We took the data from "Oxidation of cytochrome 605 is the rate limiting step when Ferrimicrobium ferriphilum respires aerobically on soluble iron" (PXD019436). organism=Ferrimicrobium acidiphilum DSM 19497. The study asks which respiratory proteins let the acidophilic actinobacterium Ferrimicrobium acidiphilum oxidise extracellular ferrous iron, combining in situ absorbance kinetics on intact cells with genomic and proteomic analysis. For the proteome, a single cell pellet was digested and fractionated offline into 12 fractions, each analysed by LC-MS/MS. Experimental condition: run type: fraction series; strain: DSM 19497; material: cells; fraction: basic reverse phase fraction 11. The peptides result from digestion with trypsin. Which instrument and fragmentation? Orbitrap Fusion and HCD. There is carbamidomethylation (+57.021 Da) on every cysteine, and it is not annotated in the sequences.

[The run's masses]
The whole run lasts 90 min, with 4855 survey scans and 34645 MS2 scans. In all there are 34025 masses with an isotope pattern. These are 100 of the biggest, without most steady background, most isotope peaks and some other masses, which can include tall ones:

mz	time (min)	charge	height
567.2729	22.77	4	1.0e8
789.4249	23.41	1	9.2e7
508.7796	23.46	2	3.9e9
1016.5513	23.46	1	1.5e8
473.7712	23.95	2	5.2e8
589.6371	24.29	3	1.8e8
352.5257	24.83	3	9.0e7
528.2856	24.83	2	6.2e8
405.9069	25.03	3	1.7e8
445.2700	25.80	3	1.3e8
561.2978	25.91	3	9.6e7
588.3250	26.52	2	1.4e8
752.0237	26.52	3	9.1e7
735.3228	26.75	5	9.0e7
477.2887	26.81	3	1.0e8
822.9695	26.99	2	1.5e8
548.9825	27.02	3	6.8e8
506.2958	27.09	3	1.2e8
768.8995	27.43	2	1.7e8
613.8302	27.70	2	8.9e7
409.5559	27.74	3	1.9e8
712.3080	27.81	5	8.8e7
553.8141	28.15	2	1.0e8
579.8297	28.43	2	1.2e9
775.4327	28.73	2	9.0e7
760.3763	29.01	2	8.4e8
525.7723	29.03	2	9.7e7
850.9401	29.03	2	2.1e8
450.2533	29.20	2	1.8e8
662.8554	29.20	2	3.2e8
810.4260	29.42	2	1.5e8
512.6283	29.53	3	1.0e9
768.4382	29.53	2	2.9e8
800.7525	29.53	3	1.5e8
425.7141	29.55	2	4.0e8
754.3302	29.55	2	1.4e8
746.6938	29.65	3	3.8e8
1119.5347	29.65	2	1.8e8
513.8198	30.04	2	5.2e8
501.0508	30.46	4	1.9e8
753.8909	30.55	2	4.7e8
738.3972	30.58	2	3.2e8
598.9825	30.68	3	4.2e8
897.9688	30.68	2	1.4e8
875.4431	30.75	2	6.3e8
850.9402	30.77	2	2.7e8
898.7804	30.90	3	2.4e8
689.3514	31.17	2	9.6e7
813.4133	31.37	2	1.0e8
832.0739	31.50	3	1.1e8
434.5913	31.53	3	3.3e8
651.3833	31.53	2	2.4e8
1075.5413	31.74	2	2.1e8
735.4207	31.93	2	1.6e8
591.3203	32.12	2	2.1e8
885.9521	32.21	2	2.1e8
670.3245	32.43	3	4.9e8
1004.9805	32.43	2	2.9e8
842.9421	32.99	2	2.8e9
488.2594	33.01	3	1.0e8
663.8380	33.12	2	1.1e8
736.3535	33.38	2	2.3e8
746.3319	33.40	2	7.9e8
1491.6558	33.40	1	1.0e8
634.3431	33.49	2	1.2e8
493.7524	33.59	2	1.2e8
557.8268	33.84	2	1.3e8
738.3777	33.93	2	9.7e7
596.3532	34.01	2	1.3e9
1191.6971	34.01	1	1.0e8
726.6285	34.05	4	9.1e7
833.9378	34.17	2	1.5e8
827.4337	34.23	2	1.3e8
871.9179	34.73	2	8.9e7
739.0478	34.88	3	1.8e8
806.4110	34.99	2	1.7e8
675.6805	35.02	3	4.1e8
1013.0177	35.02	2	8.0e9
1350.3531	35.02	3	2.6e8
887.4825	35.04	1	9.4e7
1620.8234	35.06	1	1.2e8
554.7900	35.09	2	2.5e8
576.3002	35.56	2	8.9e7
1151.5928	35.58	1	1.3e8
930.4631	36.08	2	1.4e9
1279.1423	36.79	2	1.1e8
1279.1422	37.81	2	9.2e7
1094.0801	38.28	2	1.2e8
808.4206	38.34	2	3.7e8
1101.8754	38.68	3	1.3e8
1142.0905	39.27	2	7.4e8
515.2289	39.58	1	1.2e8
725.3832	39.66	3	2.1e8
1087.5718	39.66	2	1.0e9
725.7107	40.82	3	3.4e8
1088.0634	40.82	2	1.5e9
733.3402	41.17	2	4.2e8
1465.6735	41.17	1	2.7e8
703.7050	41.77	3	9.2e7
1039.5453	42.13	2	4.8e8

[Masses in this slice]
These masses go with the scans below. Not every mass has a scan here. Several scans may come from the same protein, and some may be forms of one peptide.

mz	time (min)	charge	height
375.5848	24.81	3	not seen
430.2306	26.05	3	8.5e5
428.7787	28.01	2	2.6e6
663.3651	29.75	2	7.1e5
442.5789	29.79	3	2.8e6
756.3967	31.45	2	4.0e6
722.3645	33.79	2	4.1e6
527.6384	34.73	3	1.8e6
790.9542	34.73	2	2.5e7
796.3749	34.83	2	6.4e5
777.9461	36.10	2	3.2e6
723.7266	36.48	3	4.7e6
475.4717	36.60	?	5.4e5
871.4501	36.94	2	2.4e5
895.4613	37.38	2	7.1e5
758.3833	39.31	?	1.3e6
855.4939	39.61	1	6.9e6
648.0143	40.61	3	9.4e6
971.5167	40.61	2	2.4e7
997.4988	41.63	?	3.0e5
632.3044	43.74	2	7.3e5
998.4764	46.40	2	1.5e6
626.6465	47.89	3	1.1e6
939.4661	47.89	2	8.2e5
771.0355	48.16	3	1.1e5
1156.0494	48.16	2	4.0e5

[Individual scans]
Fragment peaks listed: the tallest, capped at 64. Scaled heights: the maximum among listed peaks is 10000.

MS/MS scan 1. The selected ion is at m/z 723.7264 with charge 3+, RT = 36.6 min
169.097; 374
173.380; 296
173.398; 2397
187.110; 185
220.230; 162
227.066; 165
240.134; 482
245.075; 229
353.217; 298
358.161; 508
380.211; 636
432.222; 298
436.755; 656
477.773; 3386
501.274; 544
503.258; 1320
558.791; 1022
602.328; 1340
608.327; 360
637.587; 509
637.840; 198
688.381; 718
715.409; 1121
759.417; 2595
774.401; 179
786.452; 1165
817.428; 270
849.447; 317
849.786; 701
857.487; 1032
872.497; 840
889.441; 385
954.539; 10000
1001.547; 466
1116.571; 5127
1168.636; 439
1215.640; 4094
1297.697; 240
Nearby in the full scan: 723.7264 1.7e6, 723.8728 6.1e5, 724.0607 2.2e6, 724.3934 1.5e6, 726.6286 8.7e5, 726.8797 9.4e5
Suggested sequence: ARPSYLAIEDVPAALVAQER (confidence 0.99)
From: Elongation factor Ts (tsf, A0A0D8FVW0)
Ions assigned: 432.222 -> y3+, 503.258 -> y4+, 602.328 -> y5+, 715.409 -> y6+, 786.452 -> y7+, 857.487 -> y8+, 954.539 -> y9+, 477.773 -> y9++, 1168.636 -> y11+, 688.381 -> b6+, 759.417 -> b7+, 380.211 -> b7++, 872.497 -> b8+, 436.755 -> b8++, 1001.547 -> b9+, 501.274 -> b9++, 1116.571 -> b10+, 558.791 -> b10++, 1215.640 -> b11+, 608.327 -> b11++, 169.097 -> int(PA), 227.066 -> int(ED-H2O), 240.134 -> int(PAA), 245.075 -> int(ED), 353.217 -> int(PAAL), 358.161 -> int(IED)

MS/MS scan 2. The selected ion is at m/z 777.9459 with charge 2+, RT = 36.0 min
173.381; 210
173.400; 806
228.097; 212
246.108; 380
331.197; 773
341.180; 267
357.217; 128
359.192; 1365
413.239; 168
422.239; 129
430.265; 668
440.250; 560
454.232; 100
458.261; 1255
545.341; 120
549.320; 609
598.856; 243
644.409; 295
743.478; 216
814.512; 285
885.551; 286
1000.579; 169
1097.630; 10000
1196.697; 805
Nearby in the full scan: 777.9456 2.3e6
Suggested sequence: TSGLVPDAAVVVATVR (confidence 0.99)
From: Formate--tetrahydrofolate ligase (fhs, A0A0D8FUQ0)
Ions assigned: 545.341 -> y5+, 644.409 -> y6+, 743.478 -> y7+, 814.512 -> y8+, 885.551 -> y9+, 1000.579 -> y10+, 1097.630 -> y11+, 549.320 -> y11++, 1196.697 -> y12+, 598.856 -> y12++, 246.108 -> b3+, 359.192 -> b4+, 458.261 -> b5+, 228.097 -> b3-H2O+, 341.180 -> b4-H2O+, 440.250 -> b5-H2O+, 331.197 -> a4+, 430.265 -> a5+, 454.232 -> int(PDAAV)

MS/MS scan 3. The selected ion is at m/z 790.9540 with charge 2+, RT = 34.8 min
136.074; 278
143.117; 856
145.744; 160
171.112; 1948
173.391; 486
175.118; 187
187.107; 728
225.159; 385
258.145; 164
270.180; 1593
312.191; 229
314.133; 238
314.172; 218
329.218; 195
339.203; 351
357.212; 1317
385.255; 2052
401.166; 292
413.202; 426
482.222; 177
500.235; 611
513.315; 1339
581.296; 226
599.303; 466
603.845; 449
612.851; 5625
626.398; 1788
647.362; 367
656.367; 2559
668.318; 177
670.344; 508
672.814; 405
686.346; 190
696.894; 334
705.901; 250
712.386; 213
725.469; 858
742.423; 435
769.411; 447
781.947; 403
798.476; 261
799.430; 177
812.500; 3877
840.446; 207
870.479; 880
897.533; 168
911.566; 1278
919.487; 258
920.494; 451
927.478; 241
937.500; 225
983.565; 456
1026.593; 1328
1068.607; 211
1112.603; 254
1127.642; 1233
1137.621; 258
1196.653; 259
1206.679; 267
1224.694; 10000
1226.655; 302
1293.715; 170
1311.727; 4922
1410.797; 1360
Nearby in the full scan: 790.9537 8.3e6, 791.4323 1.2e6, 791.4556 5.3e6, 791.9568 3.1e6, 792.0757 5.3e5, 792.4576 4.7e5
Suggested sequence: AVVSPTDVSVLQPLR (confidence 0.99)
From: Sortase family protein (FEAC_29100, A0A0D8FPY8)
Ions assigned: 175.118 -> y1+, 385.255 -> y3+, 513.315 -> y4+, 626.398 -> y5+, 725.469 -> y6+, 812.500 -> y7+, 911.566 -> y8+, 1026.593 -> y9+, 1127.642 -> y10+, 1224.694 -> y11+, 612.851 -> y11++, 1311.727 -> y12+, 656.367 -> y12++, 1410.797 -> y13+, 705.901 -> y13++, 171.112 -> b2+, 270.180 -> b3+, 357.212 -> b4+, 670.344 -> b7+, 769.411 -> b8+, 1196.653 -> b12+, 1293.715 -> b13+, 1206.679 -> y11-H2O+, 603.845 -> y11-H2O++, 647.362 -> y12-H2O++, 696.894 -> y13-H2O++, 339.203 -> b4-H2O+, 937.500 -> b10-H2O+, 143.117 -> a2+, 329.218 -> a4+, 781.947 -> parent-H2O++, 187.107 -> int(VS), 314.133 -> int(PTD), 401.166 -> int(SPTD), 413.202 -> int(PTDV), 500.235 -> int(PTDVS), 599.303 -> int(PTDVSV)

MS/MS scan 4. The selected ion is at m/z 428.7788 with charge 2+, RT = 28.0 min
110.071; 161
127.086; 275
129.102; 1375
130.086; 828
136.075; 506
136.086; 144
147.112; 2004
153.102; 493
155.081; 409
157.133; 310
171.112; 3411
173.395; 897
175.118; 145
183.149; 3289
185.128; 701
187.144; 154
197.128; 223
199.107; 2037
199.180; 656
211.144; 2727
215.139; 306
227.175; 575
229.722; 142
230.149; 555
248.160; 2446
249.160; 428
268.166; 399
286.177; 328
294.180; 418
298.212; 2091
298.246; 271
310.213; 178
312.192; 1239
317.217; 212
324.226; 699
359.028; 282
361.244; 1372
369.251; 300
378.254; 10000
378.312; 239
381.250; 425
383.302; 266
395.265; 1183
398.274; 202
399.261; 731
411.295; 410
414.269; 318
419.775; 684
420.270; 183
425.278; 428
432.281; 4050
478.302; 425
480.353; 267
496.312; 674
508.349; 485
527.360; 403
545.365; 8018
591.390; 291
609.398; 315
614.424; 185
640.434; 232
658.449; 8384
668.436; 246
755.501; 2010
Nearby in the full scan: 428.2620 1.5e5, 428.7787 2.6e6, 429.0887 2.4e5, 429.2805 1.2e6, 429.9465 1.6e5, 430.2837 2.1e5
Suggested sequence: TPLIALTK (confidence 0.99)
From: Acetyltransferase Pat (FEAC_21050, A0A0D8FS62)
Ions assigned: 147.112 -> y1+, 248.160 -> y2+, 361.244 -> y3+, 432.281 -> y4+, 545.365 -> y5+, 658.449 -> y6+, 755.501 -> y7+, 378.254 -> y7++, 199.107 -> b2+, 312.192 -> b3+, 425.278 -> b4+, 496.312 -> b5+, 609.398 -> b6+, 129.102 -> y1-H2O+, 130.086 -> y1-NH3+, 230.149 -> y2-H2O+, 414.269 -> y4-H2O+, 640.434 -> y6-H2O+, 369.251 -> y7-H2O++, 294.180 -> b3-H2O+, 478.302 -> b5-H2O+, 591.390 -> b6-H2O+, 171.112 -> a2+, 419.775 -> parent-H2O++, 157.133 -> int(IA-CO), 183.149 -> int(PL-CO), 185.128 -> int(IA), 187.144 -> int(LT-CO), 197.128 -> int(LT-H2O), 199.180 -> int(LI-CO), 211.144 -> int(PL), 215.139 -> int(LT), 227.175 -> int(LI), 268.166 -> int(ALT-H2O), 286.177 -> int(ALT), 298.212 -> int(LIA), 324.226 -> int(PLI), 395.265 -> int(PLIA), 399.261 -> int(IALT), 411.295 -> int(LIAL), 508.349 -> int(PLIAL)

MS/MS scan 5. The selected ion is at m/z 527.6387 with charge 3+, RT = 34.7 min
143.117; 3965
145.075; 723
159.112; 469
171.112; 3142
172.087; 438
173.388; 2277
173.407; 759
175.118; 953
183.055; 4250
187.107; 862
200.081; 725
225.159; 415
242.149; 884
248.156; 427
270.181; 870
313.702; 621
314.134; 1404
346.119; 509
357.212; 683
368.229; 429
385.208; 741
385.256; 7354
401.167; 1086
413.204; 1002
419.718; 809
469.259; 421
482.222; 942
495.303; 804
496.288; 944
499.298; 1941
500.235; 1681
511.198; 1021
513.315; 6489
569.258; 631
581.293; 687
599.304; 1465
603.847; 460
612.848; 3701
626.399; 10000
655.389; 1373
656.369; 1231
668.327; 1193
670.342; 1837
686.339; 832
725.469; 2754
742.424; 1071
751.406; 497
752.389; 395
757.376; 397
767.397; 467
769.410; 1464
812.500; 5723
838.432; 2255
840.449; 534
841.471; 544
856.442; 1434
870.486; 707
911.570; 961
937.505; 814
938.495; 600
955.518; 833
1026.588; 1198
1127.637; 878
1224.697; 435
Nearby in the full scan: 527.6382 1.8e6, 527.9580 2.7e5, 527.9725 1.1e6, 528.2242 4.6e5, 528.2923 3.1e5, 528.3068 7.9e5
Same neutral mass as scan 3, at another charge and at about the same time. Shared peaks include scan 3's y6+, y7+, y8+, y9+, y10+, y11+, y11++ and y12++.
Suggested sequence: AVVSPTDVSVLQPLR (confidence 0.99)
From: Sortase family protein (FEAC_29100, A0A0D8FPY8)
Ions assigned: 175.118 -> y1+, 385.256 -> y3+, 513.315 -> y4+, 626.399 -> y5+, 313.702 -> y5++, 725.469 -> y6+, 812.500 -> y7+, 911.570 -> y8+, 1026.588 -> y9+, 1127.637 -> y10+, 1224.697 -> y11+, 612.848 -> y11++, 656.369 -> y12++, 171.112 -> b2+, 270.181 -> b3+, 357.212 -> b4+, 670.342 -> b7+, 769.410 -> b8+, 856.442 -> b9+, 955.518 -> b10+, 368.229 -> y3-NH3+, 495.303 -> y4-H2O+, 496.288 -> y4-NH3+, 603.847 -> y11-H2O++, 751.406 -> b8-H2O+, 838.432 -> b9-H2O+, 937.505 -> b10-H2O+, 143.117 -> a2+, 159.112 -> int(VS-CO), 187.107 -> int(VS), 242.149 -> int(LQ), 314.134 -> int(PTD), 385.208 -> int(VSPT), 401.167 -> int(SPTD), 413.204 -> int(PTDV), 500.235 -> int(PTDVS), 599.304 -> int(PTDVSV)

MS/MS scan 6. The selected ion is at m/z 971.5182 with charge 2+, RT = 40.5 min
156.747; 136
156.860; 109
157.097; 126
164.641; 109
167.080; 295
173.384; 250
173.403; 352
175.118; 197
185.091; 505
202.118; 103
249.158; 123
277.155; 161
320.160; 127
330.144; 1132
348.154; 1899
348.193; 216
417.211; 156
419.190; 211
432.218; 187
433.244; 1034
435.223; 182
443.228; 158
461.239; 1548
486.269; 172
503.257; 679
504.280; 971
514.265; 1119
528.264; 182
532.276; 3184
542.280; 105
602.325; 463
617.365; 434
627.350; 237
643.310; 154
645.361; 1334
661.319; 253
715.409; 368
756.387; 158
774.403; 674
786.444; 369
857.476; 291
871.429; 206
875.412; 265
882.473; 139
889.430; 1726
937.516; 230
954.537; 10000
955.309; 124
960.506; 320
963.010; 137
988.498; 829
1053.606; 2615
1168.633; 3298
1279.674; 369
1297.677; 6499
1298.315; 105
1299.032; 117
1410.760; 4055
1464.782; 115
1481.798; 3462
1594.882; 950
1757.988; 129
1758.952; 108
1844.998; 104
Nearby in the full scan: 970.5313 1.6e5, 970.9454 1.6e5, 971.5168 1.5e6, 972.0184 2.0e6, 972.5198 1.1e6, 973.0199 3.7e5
Relative to scan 1, the neutral mass is about 227.14 Da lighter. The peaks in common include scan 1's y3+, y4+, y5+, y6+, y7+, y8+, y9+ and y11+. Shifted by that mass: that scan's b6+ to 461.239 (b4+ here), b7+ to 532.276 (b5+ here), b8+ to 645.361 (b6+ here), b9+ to 774.403 (b7+ here), b10+ to 889.430 (b8+ here).
Suggested sequence: PSYLAIEDVPAALVAQER (confidence 0.99)
From: Elongation factor Ts (tsf, A0A0D8FVW0)
Ions assigned: 175.118 -> y1+, 432.218 -> y3+, 503.257 -> y4+, 602.325 -> y5+, 715.409 -> y6+, 786.444 -> y7+, 857.476 -> y8+, 954.537 -> y9+, 1053.606 -> y10+, 1168.633 -> y11+, 1297.677 -> y12+, 1410.760 -> y13+, 1481.798 -> y14+, 1594.882 -> y15+, 185.091 -> b2+, 348.154 -> b3+, 461.239 -> b4+, 532.276 -> b5+, 645.361 -> b6+, 774.403 -> b7+, 889.430 -> b8+, 988.498 -> b9+, 937.516 -> y9-NH3+, 1279.674 -> y12-H2O+, 1464.782 -> y14-NH3+, 167.080 -> b2-H2O+, 330.144 -> b3-H2O+, 443.228 -> b4-H2O+, 514.265 -> b5-H2O+, 627.350 -> b6-H2O+, 756.387 -> b7-H2O+, 157.097 -> a2+, 320.160 -> a3+, 433.244 -> a4+, 504.280 -> a5+, 617.365 -> a6+, 960.506 -> a9+, 963.010 -> parent-NH3++, 249.158 -> int(YL-CO), 277.155 -> int(YL), 348.193 -> int(YLA), 435.223 -> int(SYLA)

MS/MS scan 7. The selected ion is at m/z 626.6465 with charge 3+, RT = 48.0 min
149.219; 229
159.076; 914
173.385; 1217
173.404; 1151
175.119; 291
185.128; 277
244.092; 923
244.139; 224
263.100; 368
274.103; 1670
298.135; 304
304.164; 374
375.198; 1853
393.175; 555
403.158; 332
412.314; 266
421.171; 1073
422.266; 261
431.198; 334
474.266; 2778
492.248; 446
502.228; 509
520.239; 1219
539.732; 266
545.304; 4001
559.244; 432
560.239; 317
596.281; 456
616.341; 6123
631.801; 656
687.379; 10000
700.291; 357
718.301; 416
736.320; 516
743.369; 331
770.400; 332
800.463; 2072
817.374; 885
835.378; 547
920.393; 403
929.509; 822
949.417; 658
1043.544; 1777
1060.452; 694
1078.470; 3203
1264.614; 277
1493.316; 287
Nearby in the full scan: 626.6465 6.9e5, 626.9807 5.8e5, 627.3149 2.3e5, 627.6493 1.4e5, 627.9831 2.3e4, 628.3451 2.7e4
Suggested sequence: SADFVN(+0.98)TVNEIAAAVAER (confidence 0.95)
From: Elongation factor Ts (tsf, A0A0D8FVW0)
Ions assigned: 175.119 -> y1+, 304.164 -> y2+, 375.198 -> y3+, 474.266 -> y4+, 545.304 -> y5+, 616.341 -> y6+, 687.379 -> y7+, 800.463 -> y8+, 929.509 -> y9+, 1043.544 -> y10+, 159.076 -> b2+, 274.103 -> b3+, 421.171 -> b4+, 520.239 -> b5+, 736.320 -> b7+, 835.378 -> b8+, 949.417 -> b9+, 1078.470 -> b10+, 403.158 -> b4-H2O+, 502.228 -> b5-H2O+, 718.301 -> b7-H2O+, 817.374 -> b8-H2O+, 1060.452 -> b10-H2O+, 393.175 -> a4+, 492.248 -> a5+, 185.128 -> int(IA), 244.092 -> int(NE), 263.100 -> int(DF)

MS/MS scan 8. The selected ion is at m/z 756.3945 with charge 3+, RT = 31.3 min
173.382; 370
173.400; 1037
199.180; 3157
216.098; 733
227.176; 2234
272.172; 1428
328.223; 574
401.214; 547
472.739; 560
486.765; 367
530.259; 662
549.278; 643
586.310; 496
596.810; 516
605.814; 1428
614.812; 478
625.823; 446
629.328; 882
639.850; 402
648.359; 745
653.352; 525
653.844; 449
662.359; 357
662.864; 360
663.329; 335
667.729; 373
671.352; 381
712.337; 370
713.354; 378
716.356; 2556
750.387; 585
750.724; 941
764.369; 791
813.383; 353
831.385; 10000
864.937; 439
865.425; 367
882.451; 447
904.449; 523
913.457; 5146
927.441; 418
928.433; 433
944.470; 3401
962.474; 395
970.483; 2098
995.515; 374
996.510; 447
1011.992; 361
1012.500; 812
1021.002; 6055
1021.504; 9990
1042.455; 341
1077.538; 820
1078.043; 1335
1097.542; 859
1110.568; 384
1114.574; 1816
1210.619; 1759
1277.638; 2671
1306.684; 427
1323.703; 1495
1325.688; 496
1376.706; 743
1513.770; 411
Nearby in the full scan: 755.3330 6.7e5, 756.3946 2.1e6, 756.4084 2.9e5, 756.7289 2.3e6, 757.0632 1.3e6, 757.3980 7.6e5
Suggested sequence: ILTNPSQHVYGLIN(+0.98)SVQ(+0.98)EPR (confidence 0.99)
From: Multiple sugar-binding protein (msmE, A0A0D8FU92)
Ions assigned: 272.172 -> y2+, 401.214 -> y3+, 530.259 -> y4+, 629.328 -> y5+, 716.356 -> y6+, 831.385 -> y7+, 944.470 -> y8+, 472.739 -> y8++, 1114.574 -> y10+, 1277.638 -> y11+, 1376.706 -> y12+, 1513.770 -> y13+, 864.937 -> y15++, 913.457 -> y16++, 970.483 -> y17++, 1021.002 -> y18++, 1077.538 -> y19++, 227.176 -> b2+, 328.223 -> b3+, 1210.619 -> b11+, 605.814 -> b11++, 1323.703 -> b12+, 662.359 -> b12++, 927.441 -> y8-NH3+, 1097.542 -> y10-NH3+, 549.278 -> y10-NH3++, 904.449 -> y16-H2O++, 1011.992 -> y18-H2O++, 1012.500 -> y18-NH3++, 486.765 -> b9-H2O++, 596.810 -> b11-H2O++, 1306.684 -> b12-NH3+, 653.352 -> b12-H2O++, 653.844 -> b12-NH3++, 199.180 -> a2+, 750.387 -> parent-H2O+++, 750.724 -> parent-NH3+++, 216.098 -> int(TN), 712.337 -> int(PSQHVY), 662.864 -> b12++ isotope, 1021.504 -> y18++ isotope, 1078.043 -> y19++ isotope

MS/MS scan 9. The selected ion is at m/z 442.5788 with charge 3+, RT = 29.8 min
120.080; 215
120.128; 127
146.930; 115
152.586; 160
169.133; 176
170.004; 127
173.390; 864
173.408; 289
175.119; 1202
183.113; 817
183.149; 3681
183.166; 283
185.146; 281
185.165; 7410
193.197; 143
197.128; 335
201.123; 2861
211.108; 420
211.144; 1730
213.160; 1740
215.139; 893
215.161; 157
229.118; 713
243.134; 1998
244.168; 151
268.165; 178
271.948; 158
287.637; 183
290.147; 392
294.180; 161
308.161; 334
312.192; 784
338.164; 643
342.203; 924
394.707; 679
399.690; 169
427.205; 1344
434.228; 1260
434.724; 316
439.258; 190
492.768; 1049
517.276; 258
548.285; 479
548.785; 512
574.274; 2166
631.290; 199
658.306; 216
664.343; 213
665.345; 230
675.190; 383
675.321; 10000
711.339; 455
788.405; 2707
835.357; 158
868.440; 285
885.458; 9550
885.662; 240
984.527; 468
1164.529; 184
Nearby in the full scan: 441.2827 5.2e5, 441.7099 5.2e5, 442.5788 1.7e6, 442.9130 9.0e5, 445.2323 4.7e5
Suggested sequence: VIEVPITFHDR (confidence 0.99)
From: Undecaprenyl-phosphate mannosyltransferase (FEAC_23820, A0A0D8FRK5)
Ions assigned: 175.119 -> y1+, 290.147 -> y2+, 427.205 -> y3+, 574.274 -> y4+, 287.637 -> y4++, 675.321 -> y5+, 338.164 -> y5++, 788.405 -> y6+, 394.707 -> y6++, 885.458 -> y7+, 984.527 -> y8+, 492.768 -> y8++, 213.160 -> b2+, 342.203 -> b3+, 868.440 -> y7-NH3+, 434.228 -> y7-H2O++, 434.724 -> y7-NH3++, 548.285 -> y9-H2O++, 185.165 -> a2+, 169.133 -> int(VP-CO), 183.149 -> int(PI-CO), 197.128 -> int(VP), 201.123 -> int(EV-CO), 211.108 -> int(EV-H2O), 211.144 -> int(PI), 215.139 -> int(IT), 229.118 -> int(EV), 243.134 -> int(IE), 294.180 -> int(PIT-H2O), 312.192 -> int(PIT), 439.258 -> int(IEVP), 120.080 -> imm(F), 548.785 -> y9-H2O++ isotope

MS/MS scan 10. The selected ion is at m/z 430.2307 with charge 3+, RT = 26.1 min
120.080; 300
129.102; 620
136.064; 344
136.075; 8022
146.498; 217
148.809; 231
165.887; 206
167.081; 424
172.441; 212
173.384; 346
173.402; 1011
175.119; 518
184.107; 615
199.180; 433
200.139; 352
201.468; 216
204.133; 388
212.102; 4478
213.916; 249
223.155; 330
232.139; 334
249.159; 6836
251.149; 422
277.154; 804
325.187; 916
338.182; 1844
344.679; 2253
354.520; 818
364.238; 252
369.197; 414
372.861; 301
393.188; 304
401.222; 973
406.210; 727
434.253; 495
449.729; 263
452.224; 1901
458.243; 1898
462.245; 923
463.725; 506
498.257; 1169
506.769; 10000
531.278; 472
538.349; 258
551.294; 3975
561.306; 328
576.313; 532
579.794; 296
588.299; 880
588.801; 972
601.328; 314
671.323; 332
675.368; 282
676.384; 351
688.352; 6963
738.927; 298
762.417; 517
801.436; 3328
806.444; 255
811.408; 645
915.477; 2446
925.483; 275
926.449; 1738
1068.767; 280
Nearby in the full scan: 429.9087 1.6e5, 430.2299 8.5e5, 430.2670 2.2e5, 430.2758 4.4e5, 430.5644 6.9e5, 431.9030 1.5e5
Suggested sequence: LYPNIHVNYR (confidence 0.99)
From: Multiple sugar-binding protein (msmE, A0A0D8FU92)
Ions assigned: 175.119 -> y1+, 338.182 -> y2+, 452.224 -> y3+, 551.294 -> y4+, 688.352 -> y5+, 344.679 -> y5++, 801.436 -> y6+, 401.222 -> y6++, 915.477 -> y7+, 458.243 -> y7++, 506.769 -> y8++, 588.299 -> y9++, 277.154 -> b2+, 601.328 -> b5+, 671.323 -> y5-NH3+, 449.729 -> y7-NH3++, 498.257 -> y8-NH3++, 249.159 -> a2+, 184.107 -> int(PN-CO), 212.102 -> int(PN), 223.155 -> int(IH-CO), 251.149 -> int(IH), 325.187 -> int(PNI), 462.245 -> int(PNIH), 136.075 -> imm(Y), 588.801 -> y9++ isotope

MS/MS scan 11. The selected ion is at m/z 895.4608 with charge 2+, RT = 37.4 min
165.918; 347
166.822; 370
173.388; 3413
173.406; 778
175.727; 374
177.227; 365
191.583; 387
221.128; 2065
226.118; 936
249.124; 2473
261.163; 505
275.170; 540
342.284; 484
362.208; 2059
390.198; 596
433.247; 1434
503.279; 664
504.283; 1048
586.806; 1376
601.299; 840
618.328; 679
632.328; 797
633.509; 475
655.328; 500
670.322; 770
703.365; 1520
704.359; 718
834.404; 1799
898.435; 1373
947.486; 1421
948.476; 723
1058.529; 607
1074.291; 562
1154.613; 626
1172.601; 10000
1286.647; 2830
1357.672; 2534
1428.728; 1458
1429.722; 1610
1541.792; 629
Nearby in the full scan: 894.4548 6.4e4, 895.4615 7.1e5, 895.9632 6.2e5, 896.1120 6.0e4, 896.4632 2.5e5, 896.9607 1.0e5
Suggested sequence: TFLAANPQLMAELDQK (confidence 0.99)
From: Protein RecA (recA, A0A0D8FYH6)
Ions assigned: 275.170 -> y2+, 390.198 -> y3+, 503.279 -> y4+, 632.328 -> y5+, 703.365 -> y6+, 834.404 -> y7+, 947.486 -> y8+, 1172.601 -> y10+, 586.806 -> y10++, 1286.647 -> y11+, 1357.672 -> y12+, 1428.728 -> y13+, 1541.792 -> y14+, 249.124 -> b2+, 362.208 -> b3+, 433.247 -> b4+, 504.283 -> b5+, 618.328 -> b6+, 1058.529 -> y9-NH3+, 601.299 -> b6-NH3+, 221.128 -> a2+, 226.118 -> int(PQ), 261.163 -> int(FL), 670.322 -> int(PQLMAE), 1429.722 -> y13+ isotope

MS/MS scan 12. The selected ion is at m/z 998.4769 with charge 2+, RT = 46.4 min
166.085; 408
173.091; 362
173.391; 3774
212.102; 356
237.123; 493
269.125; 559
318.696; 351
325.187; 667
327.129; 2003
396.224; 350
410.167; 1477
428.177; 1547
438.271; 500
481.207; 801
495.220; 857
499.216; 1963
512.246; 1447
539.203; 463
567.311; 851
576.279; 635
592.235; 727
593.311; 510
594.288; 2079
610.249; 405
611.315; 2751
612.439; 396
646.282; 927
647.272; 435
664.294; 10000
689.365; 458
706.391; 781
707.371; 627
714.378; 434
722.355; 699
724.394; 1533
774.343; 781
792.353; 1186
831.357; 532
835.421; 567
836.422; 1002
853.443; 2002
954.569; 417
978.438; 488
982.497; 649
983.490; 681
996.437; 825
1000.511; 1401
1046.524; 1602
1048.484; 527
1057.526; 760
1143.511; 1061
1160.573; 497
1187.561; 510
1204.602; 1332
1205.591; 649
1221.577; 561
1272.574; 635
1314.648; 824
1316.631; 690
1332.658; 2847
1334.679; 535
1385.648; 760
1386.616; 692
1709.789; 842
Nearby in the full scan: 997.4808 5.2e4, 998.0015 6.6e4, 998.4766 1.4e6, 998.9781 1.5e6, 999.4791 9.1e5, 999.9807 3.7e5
Suggested sequence: none found

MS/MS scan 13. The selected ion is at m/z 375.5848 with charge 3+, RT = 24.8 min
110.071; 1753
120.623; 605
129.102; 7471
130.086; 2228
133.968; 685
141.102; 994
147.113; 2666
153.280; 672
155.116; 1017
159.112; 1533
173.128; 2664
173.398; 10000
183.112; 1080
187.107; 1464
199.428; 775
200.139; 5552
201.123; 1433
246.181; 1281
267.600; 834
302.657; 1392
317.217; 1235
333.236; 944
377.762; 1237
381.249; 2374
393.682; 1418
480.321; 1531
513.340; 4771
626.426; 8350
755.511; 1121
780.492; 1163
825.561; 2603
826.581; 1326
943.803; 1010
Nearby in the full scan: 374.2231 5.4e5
Suggested sequence: VSLAKPVLAVK (confidence 0.99)
From: Acetyltransferase Pat (FEAC_21050, A0A0D8FS62)
Ions assigned: 147.113 -> y1+, 246.181 -> y2+, 317.217 -> y3+, 159.112 -> y3++, 626.426 -> y6+, 377.762 -> y7++, 825.561 -> y8+, 513.340 -> y10++, 187.107 -> b2+, 129.102 -> y1-H2O+, 130.086 -> y1-NH3+, 381.249 -> int(PVLA), 480.321 -> int(PVLAV)

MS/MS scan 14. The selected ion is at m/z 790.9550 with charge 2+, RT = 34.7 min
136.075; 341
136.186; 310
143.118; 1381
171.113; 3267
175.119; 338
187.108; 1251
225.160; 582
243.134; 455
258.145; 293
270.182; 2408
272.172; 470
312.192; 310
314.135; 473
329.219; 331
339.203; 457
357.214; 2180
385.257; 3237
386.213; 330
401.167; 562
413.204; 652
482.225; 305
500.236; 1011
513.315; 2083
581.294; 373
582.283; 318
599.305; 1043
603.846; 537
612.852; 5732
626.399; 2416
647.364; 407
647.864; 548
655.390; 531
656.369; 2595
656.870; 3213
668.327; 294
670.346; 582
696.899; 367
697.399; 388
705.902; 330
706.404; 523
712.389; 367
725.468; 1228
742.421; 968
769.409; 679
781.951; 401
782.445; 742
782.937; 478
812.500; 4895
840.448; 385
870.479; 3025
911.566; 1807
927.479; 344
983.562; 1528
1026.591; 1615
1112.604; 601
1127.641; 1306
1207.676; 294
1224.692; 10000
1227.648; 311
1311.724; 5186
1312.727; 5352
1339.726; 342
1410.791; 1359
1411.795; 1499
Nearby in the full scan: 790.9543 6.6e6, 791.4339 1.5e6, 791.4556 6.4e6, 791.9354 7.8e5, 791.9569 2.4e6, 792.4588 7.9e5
Same neutral mass as scan 5, in a different charge state and at about the same time. Recurring here: that scan's y6+, y7+, y8+, y9+, y10+, y11+, y11++ and y12++.
Suggested sequence: AVVSPTDVSVLQPLR (confidence 0.99)
From: Sortase family protein (FEAC_29100, A0A0D8FPY8)
Ions assigned: 175.119 -> y1+, 385.257 -> y3+, 513.315 -> y4+, 626.399 -> y5+, 725.468 -> y6+, 812.500 -> y7+, 911.566 -> y8+, 1026.591 -> y9+, 1127.641 -> y10+, 1224.692 -> y11+, 612.852 -> y11++, 1311.724 -> y12+, 656.369 -> y12++, 1410.791 -> y13+, 705.902 -> y13++, 171.113 -> b2+, 270.182 -> b3+, 357.214 -> b4+, 670.346 -> b7+, 769.409 -> b8+, 1207.676 -> y11-NH3+, 603.846 -> y11-H2O++, 647.364 -> y12-H2O++, 696.899 -> y13-H2O++, 339.203 -> b4-H2O+, 143.118 -> a2+, 329.219 -> a4+, 781.951 -> parent-H2O++, 782.445 -> parent-NH3++, 187.108 -> int(VS), 314.135 -> int(PTD), 401.167 -> int(SPTD), 413.204 -> int(PTDV), 500.236 -> int(PTDVS), 599.305 -> int(PTDVSV), 647.864 -> y12-H2O++ isotope, 656.870 -> y12++ isotope, 697.399 -> y13-H2O++ isotope, 706.404 -> y13++ isotope, 1312.727 -> y12+ isotope, 1411.795 -> y13+ isotope

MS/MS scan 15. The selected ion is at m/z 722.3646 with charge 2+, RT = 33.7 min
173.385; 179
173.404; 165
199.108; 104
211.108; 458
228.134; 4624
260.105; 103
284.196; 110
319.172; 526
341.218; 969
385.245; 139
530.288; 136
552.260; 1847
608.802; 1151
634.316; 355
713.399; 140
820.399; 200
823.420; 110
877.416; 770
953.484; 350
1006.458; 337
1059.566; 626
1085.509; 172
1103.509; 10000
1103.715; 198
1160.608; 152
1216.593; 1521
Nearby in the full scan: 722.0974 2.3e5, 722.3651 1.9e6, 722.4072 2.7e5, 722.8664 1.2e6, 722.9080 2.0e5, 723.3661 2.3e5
Suggested sequence: VQIPEGWSLDGSR (confidence 0.99)
From: Putative pterin-4-alpha-carbinolamine dehydratase (FEAC_08340, A0A0D8FVU6)
Ions assigned: 319.172 -> y3+, 634.316 -> y6+, 820.399 -> y7+, 877.416 -> y8+, 1006.458 -> y9+, 1103.509 -> y10+, 552.260 -> y10++, 1216.593 -> y11+, 608.802 -> y11++, 228.134 -> b2+, 341.218 -> b3+, 1085.509 -> y10-H2O+, 211.108 -> b2-NH3+

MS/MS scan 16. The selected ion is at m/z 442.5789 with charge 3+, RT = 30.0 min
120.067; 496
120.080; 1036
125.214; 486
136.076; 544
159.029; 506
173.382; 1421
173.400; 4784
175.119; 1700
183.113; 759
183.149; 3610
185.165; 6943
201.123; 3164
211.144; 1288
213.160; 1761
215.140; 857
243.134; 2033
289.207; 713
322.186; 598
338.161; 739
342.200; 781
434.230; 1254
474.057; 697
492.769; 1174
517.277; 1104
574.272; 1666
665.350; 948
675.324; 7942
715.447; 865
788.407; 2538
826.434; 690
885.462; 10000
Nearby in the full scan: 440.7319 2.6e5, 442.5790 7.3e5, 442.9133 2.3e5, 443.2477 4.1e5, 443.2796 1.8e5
Same precursor as scan 9 and at about the same time. Shared peaks include that scan's b3+, y1+, y4+, y5+, y5++, y6+, y7+ and y8++.
Suggested sequence: VIEVPITFHDR (confidence 0.99)
From: Undecaprenyl-phosphate mannosyltransferase (FEAC_23820, A0A0D8FRK5)
Ions assigned: 175.119 -> y1+, 574.272 -> y4+, 675.324 -> y5+, 338.161 -> y5++, 788.407 -> y6+, 885.462 -> y7+, 492.769 -> y8++, 213.160 -> b2+, 342.200 -> b3+, 434.230 -> y7-H2O++, 185.165 -> a2+, 183.149 -> int(PI-CO), 211.144 -> int(PI), 215.140 -> int(IT), 243.134 -> int(IE), 120.080 -> imm(F)

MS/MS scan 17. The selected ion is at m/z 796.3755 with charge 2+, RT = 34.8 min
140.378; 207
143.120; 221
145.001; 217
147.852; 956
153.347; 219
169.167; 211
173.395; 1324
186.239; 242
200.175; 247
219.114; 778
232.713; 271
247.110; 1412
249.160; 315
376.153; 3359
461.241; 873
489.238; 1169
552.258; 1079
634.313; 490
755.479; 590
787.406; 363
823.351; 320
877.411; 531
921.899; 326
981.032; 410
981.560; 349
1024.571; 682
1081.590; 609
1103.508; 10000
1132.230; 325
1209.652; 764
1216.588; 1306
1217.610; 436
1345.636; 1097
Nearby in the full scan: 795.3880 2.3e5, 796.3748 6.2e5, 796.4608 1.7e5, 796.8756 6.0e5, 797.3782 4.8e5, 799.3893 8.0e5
Against scan 15, this peptide measures about 148.02 Da heavier. The peaks in common include that scan's y6+, y8+, y10+, y10++ and y11+. Shifted by that mass: scan 15's b2+ to 376.153 (b3+ here), b3+ to 489.238 (b4+ here).
Suggested sequence: M(+15.99)VQ(+0.98)IPEGWSLDGSR (confidence 0.90)
From: Putative pterin-4-alpha-carbinolamine dehydratase (FEAC_08340, A0A0D8FVU6)
Ions assigned: 634.313 -> y6+, 877.411 -> y8+, 1103.508 -> y10+, 552.258 -> y10++, 1216.588 -> y11+, 1345.636 -> y12+, 247.110 -> b2+, 376.153 -> b3+, 489.238 -> b4+, 219.114 -> a2+, 461.241 -> a4+

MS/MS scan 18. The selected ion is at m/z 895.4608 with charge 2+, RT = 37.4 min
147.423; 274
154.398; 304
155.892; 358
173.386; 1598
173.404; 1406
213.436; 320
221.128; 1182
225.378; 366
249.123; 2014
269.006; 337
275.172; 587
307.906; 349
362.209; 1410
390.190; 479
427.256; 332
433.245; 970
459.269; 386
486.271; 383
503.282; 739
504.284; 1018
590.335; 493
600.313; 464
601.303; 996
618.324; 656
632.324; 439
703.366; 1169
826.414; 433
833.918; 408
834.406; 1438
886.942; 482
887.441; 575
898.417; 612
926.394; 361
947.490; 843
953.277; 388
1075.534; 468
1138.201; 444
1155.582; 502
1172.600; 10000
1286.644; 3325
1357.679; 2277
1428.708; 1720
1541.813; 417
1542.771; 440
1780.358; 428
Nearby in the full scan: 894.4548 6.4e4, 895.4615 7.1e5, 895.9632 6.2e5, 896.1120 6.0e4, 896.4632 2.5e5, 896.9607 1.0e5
Same precursor as scan 11 and at about the same time. Shared peaks include that scan's y6+, y7+, y8+, y10+, y11+, y12+, y13+ and y14+.
Suggested sequence: TFLAANPQLMAELDQK (confidence 0.99)
From: Protein RecA (recA, A0A0D8FYH6)
Ions assigned: 275.172 -> y2+, 503.282 -> y4+, 632.324 -> y5+, 703.366 -> y6+, 834.406 -> y7+, 947.490 -> y8+, 1075.534 -> y9+, 1172.600 -> y10+, 1286.644 -> y11+, 1357.679 -> y12+, 1428.708 -> y13+, 1541.813 -> y14+, 249.123 -> b2+, 362.209 -> b3+, 433.245 -> b4+, 504.284 -> b5+, 618.324 -> b6+, 1155.582 -> y10-NH3+, 486.271 -> b5-H2O+, 600.313 -> b6-H2O+, 601.303 -> b6-NH3+, 826.414 -> b8-NH3+, 221.128 -> a2+, 886.942 -> parent-NH3++, 887.441 -> parent-NH3++ isotope

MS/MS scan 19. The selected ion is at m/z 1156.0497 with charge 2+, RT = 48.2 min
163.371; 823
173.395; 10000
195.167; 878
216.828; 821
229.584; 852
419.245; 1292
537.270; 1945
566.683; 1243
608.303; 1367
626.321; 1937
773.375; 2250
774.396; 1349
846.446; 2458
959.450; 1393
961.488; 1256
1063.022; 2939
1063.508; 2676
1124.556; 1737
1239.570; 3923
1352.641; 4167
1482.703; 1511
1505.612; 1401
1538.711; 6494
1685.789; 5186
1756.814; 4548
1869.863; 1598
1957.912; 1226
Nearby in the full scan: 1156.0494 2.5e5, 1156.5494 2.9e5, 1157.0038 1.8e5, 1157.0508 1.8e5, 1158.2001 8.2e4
Suggested sequence: DAPASLAFGELDYDGAVEALMR (confidence 0.90)
From: Acetyltransferase Pat (FEAC_21050, A0A0D8FS62)
Ions assigned: 419.245 -> y3+, 846.446 -> y8+, 961.488 -> y9+, 1124.556 -> y10+, 1239.570 -> y11+, 1352.641 -> y12+, 1538.711 -> y14+, 1685.789 -> y15+, 1756.814 -> y16+, 1063.022 -> y20++, 626.321 -> b7+, 773.375 -> b8+, 959.450 -> b10+, 537.270 -> b6-H2O+, 608.303 -> b7-H2O+

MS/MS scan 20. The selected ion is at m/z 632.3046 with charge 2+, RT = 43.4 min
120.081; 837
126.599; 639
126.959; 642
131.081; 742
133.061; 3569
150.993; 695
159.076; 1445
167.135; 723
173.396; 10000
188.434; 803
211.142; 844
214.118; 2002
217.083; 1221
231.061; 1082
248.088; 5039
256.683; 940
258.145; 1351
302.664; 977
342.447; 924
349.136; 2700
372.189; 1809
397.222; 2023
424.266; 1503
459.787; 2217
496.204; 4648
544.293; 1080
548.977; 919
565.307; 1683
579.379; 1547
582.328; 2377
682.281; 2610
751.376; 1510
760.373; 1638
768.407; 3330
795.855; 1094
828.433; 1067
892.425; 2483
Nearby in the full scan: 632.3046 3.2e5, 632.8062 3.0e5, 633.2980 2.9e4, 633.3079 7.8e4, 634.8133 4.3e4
Suggested sequence: no reliable match

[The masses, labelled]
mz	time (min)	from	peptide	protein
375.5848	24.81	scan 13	VSLAKPVLAVK	Acetyltransferase Pat (A0A0D8FS62)
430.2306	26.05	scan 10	LYPNIHVNYR	msmE
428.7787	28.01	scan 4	TPLIALTK	Acetyltransferase Pat (A0A0D8FS62)
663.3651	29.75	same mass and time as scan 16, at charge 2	VIEVPITFHDR	Undecaprenyl-phosphate mannosyltransferase (A0A0D8FRK5)
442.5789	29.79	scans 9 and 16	VIEVPITFHDR	Undecaprenyl-phosphate mannosyltransferase (A0A0D8FRK5)
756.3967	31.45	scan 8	ILTNPSQHVYGLIN(+0.98)SVQ(+0.98)EPR	msmE
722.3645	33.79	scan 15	VQIPEGWSLDGSR	Putative pterin-4-alpha-carbinolamine dehydratase (A0A0D8FVU6)
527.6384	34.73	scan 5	AVVSPTDVSVLQPLR	Sortase family protein (A0A0D8FPY8)
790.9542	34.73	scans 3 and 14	AVVSPTDVSVLQPLR	Sortase family protein (A0A0D8FPY8)
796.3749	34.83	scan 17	M(+15.99)VQ(+0.98)IPEGWSLDGSR	Putative pterin-4-alpha-carbinolamine dehydratase (A0A0D8FVU6)
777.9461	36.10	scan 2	TSGLVPDAAVVVATVR	fhs
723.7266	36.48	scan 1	ARPSYLAIEDVPAALVAQER	tsf
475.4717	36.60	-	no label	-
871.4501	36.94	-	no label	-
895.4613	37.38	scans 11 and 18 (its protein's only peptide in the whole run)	TFLAANPQLMAELDQK	recA (rests on one peptide)
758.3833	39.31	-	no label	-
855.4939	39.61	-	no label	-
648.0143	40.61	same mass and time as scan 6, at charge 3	PSYLAIEDVPAALVAQER	tsf
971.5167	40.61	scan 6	PSYLAIEDVPAALVAQER	tsf
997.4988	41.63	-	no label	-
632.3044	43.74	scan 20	no label	-
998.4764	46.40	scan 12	no label	-
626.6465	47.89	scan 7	SADFVN(+0.98)TVNEIAAAVAER	tsf
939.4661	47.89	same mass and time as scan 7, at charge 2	SADFVN(+0.98)TVNEIAAAVAER	tsf
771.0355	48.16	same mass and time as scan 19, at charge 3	DAPASLAFGELDYDGAVEALMR	Acetyltransferase Pat (A0A0D8FS62)
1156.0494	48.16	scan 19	DAPASLAFGELDYDGAVEALMR	Acetyltransferase Pat (A0A0D8FS62)

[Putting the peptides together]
- Scans 1, 6 and 7: 3 peptides of Elongation factor Ts (tsf, A0A0D8FVW0). These scans cover residues 87-104 and 180-199 of its 265 residues.
- Scans 4, 13 and 19: 3 peptides of Acetyltransferase Pat (FEAC_21050, A0A0D8FS62). These scans cover residues 420-430, 436-457 and 785-792 of its 849 residues.
- Scans 8 and 10: 2 peptides of Multiple sugar-binding protein (msmE, A0A0D8FU92). These scans cover residues 28-37 and 151-170 of its 389 residues.
- Scans 15 and 17: 2 peptides of Putative pterin-4-alpha-carbinolamine dehydratase (FEAC_08340, A0A0D8FVU6). These scans cover residues 1-14 of its 84 residues.